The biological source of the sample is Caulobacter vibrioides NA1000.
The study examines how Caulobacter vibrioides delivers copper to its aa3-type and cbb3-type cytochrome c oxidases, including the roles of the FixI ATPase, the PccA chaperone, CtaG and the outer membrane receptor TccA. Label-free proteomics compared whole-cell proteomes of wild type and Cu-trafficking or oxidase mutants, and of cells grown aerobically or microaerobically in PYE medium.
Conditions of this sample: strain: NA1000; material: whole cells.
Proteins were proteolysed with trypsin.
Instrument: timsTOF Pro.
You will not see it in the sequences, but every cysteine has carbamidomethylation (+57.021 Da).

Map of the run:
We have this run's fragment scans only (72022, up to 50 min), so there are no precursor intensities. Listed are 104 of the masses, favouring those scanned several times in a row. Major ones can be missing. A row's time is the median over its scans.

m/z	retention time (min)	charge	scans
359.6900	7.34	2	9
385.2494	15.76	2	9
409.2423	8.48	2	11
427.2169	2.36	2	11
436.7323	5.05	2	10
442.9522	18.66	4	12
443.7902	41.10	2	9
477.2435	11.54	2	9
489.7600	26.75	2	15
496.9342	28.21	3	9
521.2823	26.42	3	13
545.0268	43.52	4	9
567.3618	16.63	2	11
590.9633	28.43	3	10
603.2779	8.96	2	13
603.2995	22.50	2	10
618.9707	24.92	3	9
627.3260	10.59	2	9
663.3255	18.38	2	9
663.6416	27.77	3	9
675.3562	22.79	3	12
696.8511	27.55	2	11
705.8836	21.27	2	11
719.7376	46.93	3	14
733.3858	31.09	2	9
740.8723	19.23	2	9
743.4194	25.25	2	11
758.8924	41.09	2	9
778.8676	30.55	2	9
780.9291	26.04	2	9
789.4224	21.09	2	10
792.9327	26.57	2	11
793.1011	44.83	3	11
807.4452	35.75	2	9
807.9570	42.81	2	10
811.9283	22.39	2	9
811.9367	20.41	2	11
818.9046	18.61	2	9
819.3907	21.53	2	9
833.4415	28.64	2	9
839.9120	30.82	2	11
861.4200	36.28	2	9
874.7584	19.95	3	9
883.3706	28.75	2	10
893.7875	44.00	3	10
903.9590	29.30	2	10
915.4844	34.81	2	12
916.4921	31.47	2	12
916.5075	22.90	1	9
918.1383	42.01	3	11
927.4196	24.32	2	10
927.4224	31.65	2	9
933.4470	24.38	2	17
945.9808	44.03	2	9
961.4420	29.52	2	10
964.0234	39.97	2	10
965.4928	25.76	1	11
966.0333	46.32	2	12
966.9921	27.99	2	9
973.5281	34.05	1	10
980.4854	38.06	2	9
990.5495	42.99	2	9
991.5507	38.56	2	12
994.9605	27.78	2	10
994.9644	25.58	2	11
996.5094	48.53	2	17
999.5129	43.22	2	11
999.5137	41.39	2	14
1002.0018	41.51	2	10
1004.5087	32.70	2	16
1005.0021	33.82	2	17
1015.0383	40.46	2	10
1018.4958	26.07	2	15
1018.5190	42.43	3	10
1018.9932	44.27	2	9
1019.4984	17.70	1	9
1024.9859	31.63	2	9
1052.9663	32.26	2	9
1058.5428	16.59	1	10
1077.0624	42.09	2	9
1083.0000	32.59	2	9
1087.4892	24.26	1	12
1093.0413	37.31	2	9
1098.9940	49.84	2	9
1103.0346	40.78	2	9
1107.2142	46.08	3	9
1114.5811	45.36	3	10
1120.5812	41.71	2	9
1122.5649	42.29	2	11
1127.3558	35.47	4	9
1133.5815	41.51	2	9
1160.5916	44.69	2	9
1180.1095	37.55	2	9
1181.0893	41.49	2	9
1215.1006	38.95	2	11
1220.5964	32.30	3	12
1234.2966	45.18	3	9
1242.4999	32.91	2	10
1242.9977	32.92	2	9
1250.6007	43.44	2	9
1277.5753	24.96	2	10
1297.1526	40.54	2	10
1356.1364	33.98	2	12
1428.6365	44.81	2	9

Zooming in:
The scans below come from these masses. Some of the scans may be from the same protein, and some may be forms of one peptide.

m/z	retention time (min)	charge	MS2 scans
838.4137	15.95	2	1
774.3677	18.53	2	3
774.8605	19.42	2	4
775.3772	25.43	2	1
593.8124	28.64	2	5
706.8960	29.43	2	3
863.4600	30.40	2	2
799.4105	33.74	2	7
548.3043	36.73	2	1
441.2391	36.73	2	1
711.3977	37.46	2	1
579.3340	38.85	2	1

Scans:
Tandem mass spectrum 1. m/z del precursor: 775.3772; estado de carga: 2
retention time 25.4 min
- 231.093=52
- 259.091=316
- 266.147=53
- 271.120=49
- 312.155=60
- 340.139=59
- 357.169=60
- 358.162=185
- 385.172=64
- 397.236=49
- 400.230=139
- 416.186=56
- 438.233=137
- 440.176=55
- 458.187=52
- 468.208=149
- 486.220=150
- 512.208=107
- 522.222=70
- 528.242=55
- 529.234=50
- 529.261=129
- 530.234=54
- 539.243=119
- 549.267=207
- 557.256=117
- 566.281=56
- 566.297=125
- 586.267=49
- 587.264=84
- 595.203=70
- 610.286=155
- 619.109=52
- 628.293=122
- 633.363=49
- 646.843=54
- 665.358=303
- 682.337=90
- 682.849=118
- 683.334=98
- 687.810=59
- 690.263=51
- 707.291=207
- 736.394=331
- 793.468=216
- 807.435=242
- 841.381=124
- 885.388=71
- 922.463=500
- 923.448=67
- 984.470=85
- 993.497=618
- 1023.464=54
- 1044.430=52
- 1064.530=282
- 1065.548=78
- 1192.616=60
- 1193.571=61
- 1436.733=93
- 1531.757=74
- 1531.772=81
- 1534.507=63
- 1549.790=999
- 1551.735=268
Call: EQ(deam)VQAADAAVQQYK
Match probability: 0.95
Alternatives: EQVQ(deam)AADAAVQQYK (prob. 0.05)
Source protein: non-specific protein-tyrosine kinase (CCNA_00163, A0A0H3C4L4)
Identified fragments under the best match: {"993.497": "y9", "922.463": "y8", "736.394": "y6", "259.091": "b2", "665.358": "y5", "1064.530": "y10", "807.435": "y7", "549.267": "y4-NH3", "358.162": "b3", "610.286": "b6-H2O", "486.220": "b4", "468.208": "b4-H2O", "438.233": "y3", "529.261": "a5", "566.297": "y4", "628.293": "b6", "539.243": "b5-H2O", "557.256": "b5", "984.470": "b10", "885.388": "b9", "1192.616": "y11"}

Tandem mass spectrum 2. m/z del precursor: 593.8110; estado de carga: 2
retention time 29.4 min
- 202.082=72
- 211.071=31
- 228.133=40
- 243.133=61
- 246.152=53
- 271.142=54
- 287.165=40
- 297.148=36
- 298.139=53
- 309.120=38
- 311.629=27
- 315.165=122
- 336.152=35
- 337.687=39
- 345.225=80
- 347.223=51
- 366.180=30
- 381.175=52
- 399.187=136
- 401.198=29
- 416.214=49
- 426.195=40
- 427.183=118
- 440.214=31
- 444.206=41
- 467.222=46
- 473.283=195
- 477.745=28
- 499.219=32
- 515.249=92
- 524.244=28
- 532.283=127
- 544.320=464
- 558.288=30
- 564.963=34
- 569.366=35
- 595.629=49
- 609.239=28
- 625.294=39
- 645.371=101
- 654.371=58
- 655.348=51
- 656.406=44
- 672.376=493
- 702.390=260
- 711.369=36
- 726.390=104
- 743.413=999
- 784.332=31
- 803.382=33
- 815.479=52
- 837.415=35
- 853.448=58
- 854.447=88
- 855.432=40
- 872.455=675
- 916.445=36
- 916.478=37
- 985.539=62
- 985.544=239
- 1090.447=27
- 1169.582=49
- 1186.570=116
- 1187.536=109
Call: SNLEAQAQVAR
Match probability: 0.99
Source protein: non-specific protein-tyrosine kinase (CCNA_00163, A0A0H3C4L4)
Identified fragments: {"743.413": "y7", "872.455": "y8", "672.376": "y6", "544.320": "y5", "985.544": "y9", "473.283": "y4", "315.165": "b3", "427.183": "b4-NH3", "726.390": "y7-NH3", "515.249": "b5", "854.447": "y8-H2O", "345.225": "y3", "202.082": "b2", "243.133": "internal LE", "271.142": "internal AQA", "246.152": "y2", "298.139": "b3-NH3", "655.348": "y6-NH3", "416.214": "a4", "444.206": "b4", "228.133": "internal NL", "855.432": "y8-NH3", "426.195": "b4-H2O", "625.294": "b6-H2O"}

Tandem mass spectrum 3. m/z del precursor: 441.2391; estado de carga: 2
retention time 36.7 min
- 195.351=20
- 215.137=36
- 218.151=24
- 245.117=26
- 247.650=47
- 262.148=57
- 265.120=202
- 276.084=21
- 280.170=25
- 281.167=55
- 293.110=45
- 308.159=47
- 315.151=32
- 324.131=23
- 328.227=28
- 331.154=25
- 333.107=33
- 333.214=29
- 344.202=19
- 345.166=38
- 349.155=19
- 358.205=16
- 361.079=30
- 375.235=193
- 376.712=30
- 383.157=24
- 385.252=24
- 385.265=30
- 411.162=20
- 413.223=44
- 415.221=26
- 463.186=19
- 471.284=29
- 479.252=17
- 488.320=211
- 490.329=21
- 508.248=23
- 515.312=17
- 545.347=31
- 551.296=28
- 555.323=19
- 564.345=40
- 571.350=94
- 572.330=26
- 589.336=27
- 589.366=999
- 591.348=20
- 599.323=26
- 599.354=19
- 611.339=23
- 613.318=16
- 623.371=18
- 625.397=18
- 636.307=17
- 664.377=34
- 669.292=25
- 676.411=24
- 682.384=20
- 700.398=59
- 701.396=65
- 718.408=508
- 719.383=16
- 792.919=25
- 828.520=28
Call: YETLLSR
Match probability: 0.99
Source protein: non-specific protein-tyrosine kinase (CCNA_00163, A0A0H3C4L4)
Identified fragments: {"589.366": "y5", "718.408": "y6", "488.320": "y4", "265.120": "a2", "375.235": "y3", "571.350": "y5-H2O", "700.398": "y6-H2O", "262.148": "y2", "293.110": "b2", "215.137": "internal TL", "471.284": "y4-NH3", "572.330": "y5-NH3", "358.205": "y3-NH3"}

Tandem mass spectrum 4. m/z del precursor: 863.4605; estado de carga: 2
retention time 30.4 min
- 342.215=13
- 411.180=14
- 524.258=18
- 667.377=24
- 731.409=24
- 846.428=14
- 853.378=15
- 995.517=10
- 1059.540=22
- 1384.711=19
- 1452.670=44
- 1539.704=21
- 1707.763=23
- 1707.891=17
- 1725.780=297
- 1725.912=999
Call: KAAAPLDNVDSVELQR
Match probability: 0.90
Source protein: non-specific protein-tyrosine kinase (CCNA_00163, A0A0H3C4L4)
Identified fragments: {"1725.912": "precursor", "731.409": "y6", "667.377": "b7", "1059.540": "y9", "1384.711": "y12", "846.428": "y7", "342.215": "b4", "995.517": "b10"}

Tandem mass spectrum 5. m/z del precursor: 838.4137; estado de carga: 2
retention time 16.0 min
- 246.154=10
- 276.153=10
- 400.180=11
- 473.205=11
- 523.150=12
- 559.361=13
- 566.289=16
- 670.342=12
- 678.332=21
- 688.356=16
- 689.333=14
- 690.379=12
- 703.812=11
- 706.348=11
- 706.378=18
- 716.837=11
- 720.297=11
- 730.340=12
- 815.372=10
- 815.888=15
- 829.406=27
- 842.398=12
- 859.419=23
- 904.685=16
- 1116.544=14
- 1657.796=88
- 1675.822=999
Call: KQTTTQEGIEQADAR
Match probability: 0.90
Source protein: non-specific protein-tyrosine kinase (CCNA_00163, A0A0H3C4L4)
Identified fragments: {"829.406": "precursor-H2O^2", "859.419": "y8", "688.356": "b6", "1116.544": "b10", "670.342": "b6-H2O", "842.398": "y8-NH3", "246.154": "y2"}

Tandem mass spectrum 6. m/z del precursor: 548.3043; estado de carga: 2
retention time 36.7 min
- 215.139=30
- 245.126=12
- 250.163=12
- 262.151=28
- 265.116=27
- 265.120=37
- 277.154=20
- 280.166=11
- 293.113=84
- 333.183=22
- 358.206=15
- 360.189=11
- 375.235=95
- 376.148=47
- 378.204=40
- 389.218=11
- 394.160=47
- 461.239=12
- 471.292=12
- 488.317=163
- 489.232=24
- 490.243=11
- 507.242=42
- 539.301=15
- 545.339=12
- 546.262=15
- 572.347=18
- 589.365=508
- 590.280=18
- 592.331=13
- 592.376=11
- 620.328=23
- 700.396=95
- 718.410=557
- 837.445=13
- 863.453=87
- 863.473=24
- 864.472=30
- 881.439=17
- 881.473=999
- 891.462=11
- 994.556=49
Against scan 3, the neutral mass is about 214.13 Da heavier. Shared peaks include that scan's y2, y3, y4, y5 and y6. Moved by the same mass: that scan's b2 to 507.242 (b4 here).
Call: TLYETLLSR
Match probability: 0.99
Source protein: non-specific protein-tyrosine kinase (CCNA_00163, A0A0H3C4L4)
Identified fragments: {"881.473": "y7", "718.410": "y6", "589.365": "y5", "488.317": "y4", "375.235": "y3", "700.396": "y6-H2O", "863.453": "y7-H2O", "293.113": "internal YE", "994.556": "y8", "394.160": "internal YET", "376.148": "internal YET-H2O", "507.242": "b4", "378.204": "b3", "265.120": "internal YE-CO", "215.139": "b2", "262.151": "y2", "489.232": "b4-H2O", "277.154": "internal LY", "590.280": "b5-H2O", "539.301": "precursor-H2O^2", "358.206": "y3-NH3", "245.126": "y2-NH3", "471.292": "y4-NH3", "360.189": "b3-H2O"}

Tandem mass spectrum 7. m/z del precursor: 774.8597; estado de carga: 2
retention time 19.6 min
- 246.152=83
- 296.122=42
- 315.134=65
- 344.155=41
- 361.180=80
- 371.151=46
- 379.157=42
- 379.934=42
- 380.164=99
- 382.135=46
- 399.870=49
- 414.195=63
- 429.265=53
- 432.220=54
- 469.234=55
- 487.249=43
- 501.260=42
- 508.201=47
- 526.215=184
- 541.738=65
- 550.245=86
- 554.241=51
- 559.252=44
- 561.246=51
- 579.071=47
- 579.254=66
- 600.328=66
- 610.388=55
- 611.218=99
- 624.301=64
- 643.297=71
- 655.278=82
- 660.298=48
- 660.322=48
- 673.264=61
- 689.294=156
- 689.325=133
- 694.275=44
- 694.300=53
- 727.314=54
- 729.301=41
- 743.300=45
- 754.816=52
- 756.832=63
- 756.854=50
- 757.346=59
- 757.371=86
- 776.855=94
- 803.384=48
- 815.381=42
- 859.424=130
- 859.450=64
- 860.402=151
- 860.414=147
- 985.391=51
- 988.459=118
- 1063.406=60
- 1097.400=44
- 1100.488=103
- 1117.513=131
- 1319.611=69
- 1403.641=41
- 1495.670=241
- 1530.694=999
Compared with scan 5, the neutral mass is about 127.11 Da lighter. Recurring here: that scan's y2 and y8. Shifted by that mass: scan 5's b6 to 561.246 (b5 here).
Call: QTTTQ(deam)EGIEQADAR
Match probability: 0.98
Source protein: non-specific protein-tyrosine kinase (CCNA_00163, A0A0H3C4L4)
Identified fragments: {"860.402": "b8", "689.325": "y6", "1117.513": "b10", "859.424": "y8", "988.459": "y9", "1100.488": "b10-NH3", "550.245": "y10-H2O^2", "246.152": "y2", "361.180": "y3", "1319.611": "y12", "414.195": "b4-H2O", "673.264": "b6-NH3", "432.220": "y4", "561.246": "b5", "660.298": "y12^2", "559.252": "y10^2", "344.155": "y3-NH3", "729.301": "b7-H2O", "1403.641": "y13-NH3"}

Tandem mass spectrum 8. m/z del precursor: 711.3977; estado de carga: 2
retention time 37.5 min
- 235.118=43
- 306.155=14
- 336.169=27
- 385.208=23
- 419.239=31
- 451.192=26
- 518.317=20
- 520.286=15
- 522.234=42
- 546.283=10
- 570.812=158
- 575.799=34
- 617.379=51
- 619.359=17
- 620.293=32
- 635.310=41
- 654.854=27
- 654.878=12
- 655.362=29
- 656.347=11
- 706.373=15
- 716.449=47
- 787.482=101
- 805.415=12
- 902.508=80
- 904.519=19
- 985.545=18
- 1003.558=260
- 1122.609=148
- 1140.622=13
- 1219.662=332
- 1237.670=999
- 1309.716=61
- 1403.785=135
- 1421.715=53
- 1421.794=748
Call: LAPHTDAVVMLVR
Match probability: 0.99
Source protein: non-specific protein-tyrosine kinase (CCNA_00163, A0A0H3C4L4)
Identified fragments: {"1237.670": "y11", "1421.794": "precursor", "1219.662": "y11-H2O", "1003.558": "y9", "570.812": "y10^2", "1122.609": "y10-H2O", "787.482": "y7", "902.508": "y8", "617.379": "y5", "716.449": "y6", "235.118": "internal PH", "635.310": "b6", "419.239": "b4", "655.362": "y12^2 iso1", "336.169": "internal PHT", "654.854": "y12^2", "451.192": "internal PHTD", "385.208": "internal DAVV", "518.317": "y4", "985.545": "y9-H2O", "520.286": "b5", "306.155": "internal APH", "1140.622": "y10", "805.415": "b8"}

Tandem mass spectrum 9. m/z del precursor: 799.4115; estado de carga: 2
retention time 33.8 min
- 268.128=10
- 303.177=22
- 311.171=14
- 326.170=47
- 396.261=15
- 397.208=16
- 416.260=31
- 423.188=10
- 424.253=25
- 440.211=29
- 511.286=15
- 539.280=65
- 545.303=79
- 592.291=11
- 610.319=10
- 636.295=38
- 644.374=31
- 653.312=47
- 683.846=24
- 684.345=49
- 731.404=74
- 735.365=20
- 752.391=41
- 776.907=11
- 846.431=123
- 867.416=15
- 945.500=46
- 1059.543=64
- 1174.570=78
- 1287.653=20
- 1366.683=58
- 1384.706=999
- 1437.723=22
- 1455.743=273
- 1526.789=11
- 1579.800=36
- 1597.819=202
Against scan 4, the neutral mass is about 128.10 Da lighter. The peaks in common include scan 4's y6, y7, y9 and y12. Shifted by that mass: scan 4's b7 to 539.280 (b6 here), b10 to 867.416 (b9 here).
Call: AAAPLDNVDSVELQR
Match probability: 0.99
Source protein: non-specific protein-tyrosine kinase (CCNA_00163, A0A0H3C4L4)
Identified fragments: {"1384.706": "y12", "1455.743": "y13", "1597.819": "precursor", "846.431": "y7", "545.303": "y4", "1174.570": "y10", "731.404": "y6", "539.280": "b6", "1059.543": "y9", "1366.683": "y12-H2O", "684.345": "y12-NH3^2", "326.170": "internal PLD", "945.500": "y8", "752.391": "b8", "636.295": "b7-NH3", "416.260": "y3", "644.374": "y5", "440.211": "internal PLDN", "424.253": "b5", "683.846": "y12-H2O^2", "1437.723": "y13-H2O", "303.177": "y2", "735.365": "b8-NH3", "1287.653": "y11", "397.208": "internal APLD", "867.416": "b9", "511.286": "a6", "396.261": "a5", "311.171": "b4", "1526.789": "y14"}

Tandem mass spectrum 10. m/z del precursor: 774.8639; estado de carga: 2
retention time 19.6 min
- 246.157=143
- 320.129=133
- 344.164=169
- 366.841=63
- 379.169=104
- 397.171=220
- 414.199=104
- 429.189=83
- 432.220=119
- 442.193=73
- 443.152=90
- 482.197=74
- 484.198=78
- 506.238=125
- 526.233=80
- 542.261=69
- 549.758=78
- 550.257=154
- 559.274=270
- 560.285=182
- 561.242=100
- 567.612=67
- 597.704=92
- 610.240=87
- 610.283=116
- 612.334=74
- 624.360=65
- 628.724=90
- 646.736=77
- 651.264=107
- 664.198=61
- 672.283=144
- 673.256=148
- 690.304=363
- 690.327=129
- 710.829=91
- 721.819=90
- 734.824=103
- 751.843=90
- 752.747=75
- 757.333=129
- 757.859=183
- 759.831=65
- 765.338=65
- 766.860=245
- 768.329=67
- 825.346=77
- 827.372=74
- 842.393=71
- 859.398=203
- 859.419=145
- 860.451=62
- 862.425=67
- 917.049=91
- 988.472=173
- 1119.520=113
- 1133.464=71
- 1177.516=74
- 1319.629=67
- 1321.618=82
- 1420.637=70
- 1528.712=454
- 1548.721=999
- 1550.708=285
Same precursor as scan 7 and at about the same time. The peaks in common include scan 7's b5, y2, y4, y8, y9 and y12.
Call: QTTTQ(deam)EGIEQADAR
Match probability: 0.95
Source protein: non-specific protein-tyrosine kinase (CCNA_00163, A0A0H3C4L4)
Identified fragments: {"1548.721": "precursor", "690.304": "b6", "560.285": "y5", "988.472": "y9", "550.257": "y10-H2O^2", "673.256": "b6-NH3", "859.419": "y8", "672.283": "b6-H2O", "246.157": "y2", "432.220": "y4", "414.199": "b4-H2O", "561.242": "b5", "710.829": "y13^2", "842.393": "b8-H2O", "1420.637": "y13", "542.261": "y5-H2O", "1319.629": "y12"}

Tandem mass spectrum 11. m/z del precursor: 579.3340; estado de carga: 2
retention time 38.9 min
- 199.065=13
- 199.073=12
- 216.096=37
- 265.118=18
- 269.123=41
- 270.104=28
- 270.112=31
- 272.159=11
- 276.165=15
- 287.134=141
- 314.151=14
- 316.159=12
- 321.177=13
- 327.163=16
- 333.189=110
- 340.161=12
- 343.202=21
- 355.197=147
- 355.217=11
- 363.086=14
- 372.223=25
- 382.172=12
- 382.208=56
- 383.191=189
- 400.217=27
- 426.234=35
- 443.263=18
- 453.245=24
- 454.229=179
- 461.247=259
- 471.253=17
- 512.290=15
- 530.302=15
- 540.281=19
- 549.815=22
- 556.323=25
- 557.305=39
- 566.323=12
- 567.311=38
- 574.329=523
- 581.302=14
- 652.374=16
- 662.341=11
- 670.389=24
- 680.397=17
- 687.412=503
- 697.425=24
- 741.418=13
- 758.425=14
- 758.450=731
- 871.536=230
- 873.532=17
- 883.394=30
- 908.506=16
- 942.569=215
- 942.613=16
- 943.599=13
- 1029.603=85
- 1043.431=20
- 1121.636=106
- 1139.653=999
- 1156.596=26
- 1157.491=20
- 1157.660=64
Call: QSALALLQGTR
Match probability: 0.99
Source protein: non-specific protein-tyrosine kinase (CCNA_00163, A0A0H3C4L4)
Identified fragments: {"758.450": "y7", "574.329": "y5", "687.412": "y6", "461.247": "y4", "871.536": "y8", "942.569": "y9", "383.191": "b4-NH3", "454.229": "b5-NH3", "287.134": "b3", "333.189": "y3", "1029.603": "y10", "1157.660": "precursor", "382.208": "b4-H2O", "269.123": "b3-H2O", "557.305": "y5-NH3", "567.311": "b6-NH3", "216.096": "b2", "270.112": "b3-NH3", "400.217": "b4", "372.223": "a4", "556.323": "y5-H2O", "670.389": "y6-NH3", "453.245": "b5-H2O", "697.425": "b7", "443.263": "a5", "471.253": "b5", "680.397": "b7-NH3", "276.165": "y2", "741.418": "y7-NH3", "316.159": "y3-NH3", "566.323": "b6-H2O", "199.073": "b2-NH3", "272.159": "internal SAL"}

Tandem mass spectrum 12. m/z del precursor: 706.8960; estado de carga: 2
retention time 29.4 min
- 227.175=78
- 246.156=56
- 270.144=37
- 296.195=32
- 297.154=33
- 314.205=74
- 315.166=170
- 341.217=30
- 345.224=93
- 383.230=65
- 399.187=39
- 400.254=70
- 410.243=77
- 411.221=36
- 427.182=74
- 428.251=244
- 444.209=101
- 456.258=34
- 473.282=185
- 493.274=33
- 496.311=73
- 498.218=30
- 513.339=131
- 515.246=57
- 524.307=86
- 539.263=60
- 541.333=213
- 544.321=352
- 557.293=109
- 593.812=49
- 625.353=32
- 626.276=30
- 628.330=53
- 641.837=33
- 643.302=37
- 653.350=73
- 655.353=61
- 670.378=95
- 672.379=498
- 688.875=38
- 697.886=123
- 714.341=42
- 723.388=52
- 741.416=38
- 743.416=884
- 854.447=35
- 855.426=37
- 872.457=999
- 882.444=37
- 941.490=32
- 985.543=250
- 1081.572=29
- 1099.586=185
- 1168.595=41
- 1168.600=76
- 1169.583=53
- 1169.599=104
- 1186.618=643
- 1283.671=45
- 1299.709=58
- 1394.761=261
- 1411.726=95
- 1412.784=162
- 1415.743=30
Against scan 2, the neutral mass is about 226.17 Da heavier. The peaks in common include scan 2's y2, y3, y4, y5, y6, y7, y8 and y9. Shifted by that mass: scan 2's b2 to 428.251 (b4 here), b3 to 541.333 (b5 here), b4 to 670.378 (b6 here), b5 to 741.416 (b7 here).
Call: IISNLEAQAQVAR
Match probability: 0.99
Source protein: non-specific protein-tyrosine kinase (CCNA_00163, A0A0H3C4L4)
Identified fragments: {"872.457": "y8", "743.416": "y7", "1186.618": "y11", "672.379": "y6", "544.321": "y5", "985.543": "y9", "428.251": "b4", "541.333": "b5", "473.282": "y4", "1099.586": "y10", "315.166": "internal ISN", "1412.784": "precursor", "513.339": "a5", "697.886": "precursor-H2O^2", "1169.599": "y11-NH3", "444.209": "internal SNLE", "670.378": "b6", "345.224": "y3", "524.307": "b5-NH3", "227.175": "b2", "410.243": "b4-H2O", "1168.600": "y11-H2O", "314.205": "b3", "653.350": "b6-NH3", "400.254": "a4", "655.353": "y6-NH3", "1299.709": "y12", "246.156": "y2", "593.812": "y11^2", "741.416": "b7", "855.426": "y8-NH3", "411.221": "b4-NH3", "854.447": "y8-H2O", "456.258": "y4-NH3", "493.274": "y9^2", "297.154": "internal ISN-H2O", "641.837": "y12-NH3^2", "296.195": "b3-H2O", "1081.572": "y10-H2O"}

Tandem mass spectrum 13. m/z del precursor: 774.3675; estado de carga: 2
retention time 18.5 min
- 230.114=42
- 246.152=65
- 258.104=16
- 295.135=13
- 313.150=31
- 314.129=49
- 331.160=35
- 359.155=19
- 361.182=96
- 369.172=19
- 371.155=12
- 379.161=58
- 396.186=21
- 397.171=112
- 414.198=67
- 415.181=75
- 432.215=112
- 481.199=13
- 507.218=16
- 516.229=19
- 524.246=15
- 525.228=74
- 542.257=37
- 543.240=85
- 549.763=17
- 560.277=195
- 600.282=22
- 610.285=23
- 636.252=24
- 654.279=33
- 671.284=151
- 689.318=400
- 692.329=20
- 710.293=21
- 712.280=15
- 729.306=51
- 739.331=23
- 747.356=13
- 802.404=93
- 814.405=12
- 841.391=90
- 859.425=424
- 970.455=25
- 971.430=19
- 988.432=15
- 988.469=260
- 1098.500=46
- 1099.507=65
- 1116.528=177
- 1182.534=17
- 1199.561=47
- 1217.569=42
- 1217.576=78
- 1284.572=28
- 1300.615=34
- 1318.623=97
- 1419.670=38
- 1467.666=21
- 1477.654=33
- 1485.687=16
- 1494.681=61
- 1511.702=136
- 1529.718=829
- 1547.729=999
Compared with scan 7, the neutral mass is about 0.98 Da lighter. Shared peaks include scan 7's y2 and y3. Moved by the same mass: scan 7's b8 to 859.425, b10 to 1116.528, y12 to 1318.623.
Call: QTTTQEGIEQADAR
Match probability: 0.99
Source protein: non-specific protein-tyrosine kinase (CCNA_00163, A0A0H3C4L4)
Identified fragments: {"1547.729": "precursor", "859.425": "b8", "689.318": "b6", "988.469": "b9", "560.277": "b5", "1116.528": "b10", "432.215": "b4", "1318.623": "y12", "361.182": "y3", "802.404": "y7", "841.391": "b8-H2O", "543.240": "b5-NH3", "1217.576": "y11", "415.181": "b4-NH3", "414.198": "b4-H2O", "246.152": "y2", "1099.507": "b10-NH3", "729.306": "b7-NH3", "314.129": "b3-NH3", "1199.561": "y11-H2O", "1098.500": "b10-H2O", "230.114": "b2", "1419.670": "y13", "542.257": "b5-H2O", "331.160": "b3", "1300.615": "y12-H2O", "313.150": "b3-H2O", "1284.572": "b12-H2O", "970.455": "b9-H2O", "600.282": "y11-H2O^2", "359.155": "internal TQE", "971.430": "b9-NH3", "549.763": "y10-H2O^2"}

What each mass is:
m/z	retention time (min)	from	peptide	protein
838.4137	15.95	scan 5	KQTTTQEGIEQADAR	non-specific protein-tyrosine kinase (A0A0H3C4L4)
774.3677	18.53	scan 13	QTTTQEGIEQADAR	non-specific protein-tyrosine kinase (A0A0H3C4L4)
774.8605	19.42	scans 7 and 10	QTTTQ(deam)EGIEQADAR	non-specific protein-tyrosine kinase (A0A0H3C4L4)
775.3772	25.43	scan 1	EQ(deam)VQAADAAVQQYK (site uncertain)	non-specific protein-tyrosine kinase (A0A0H3C4L4)
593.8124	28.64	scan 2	SNLEAQAQVAR	non-specific protein-tyrosine kinase (A0A0H3C4L4)
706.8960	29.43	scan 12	IISNLEAQAQVAR	non-specific protein-tyrosine kinase (A0A0H3C4L4)
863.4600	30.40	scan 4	KAAAPLDNVDSVELQR	non-specific protein-tyrosine kinase (A0A0H3C4L4)
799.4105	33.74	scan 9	AAAPLDNVDSVELQR	non-specific protein-tyrosine kinase (A0A0H3C4L4)
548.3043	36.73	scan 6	TLYETLLSR	non-specific protein-tyrosine kinase (A0A0H3C4L4)
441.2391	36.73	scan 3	YETLLSR	non-specific protein-tyrosine kinase (A0A0H3C4L4)
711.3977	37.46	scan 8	LAPHTDAVVMLVR	non-specific protein-tyrosine kinase (A0A0H3C4L4)
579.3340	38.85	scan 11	QSALALLQGTR	non-specific protein-tyrosine kinase (A0A0H3C4L4)

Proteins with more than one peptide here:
- Scans 1, 2, 3, 4, 5, 6, 7, 8, 9, 10, 11, 12 and 13: 11 peptides of non-specific protein-tyrosine kinase (CCNA_00163, A0A0H3C4L4). These scans cover residues 138-153, 228-241, 354-366, 405-413, 415-429, 670-682 and 692-702 of its 739 residues.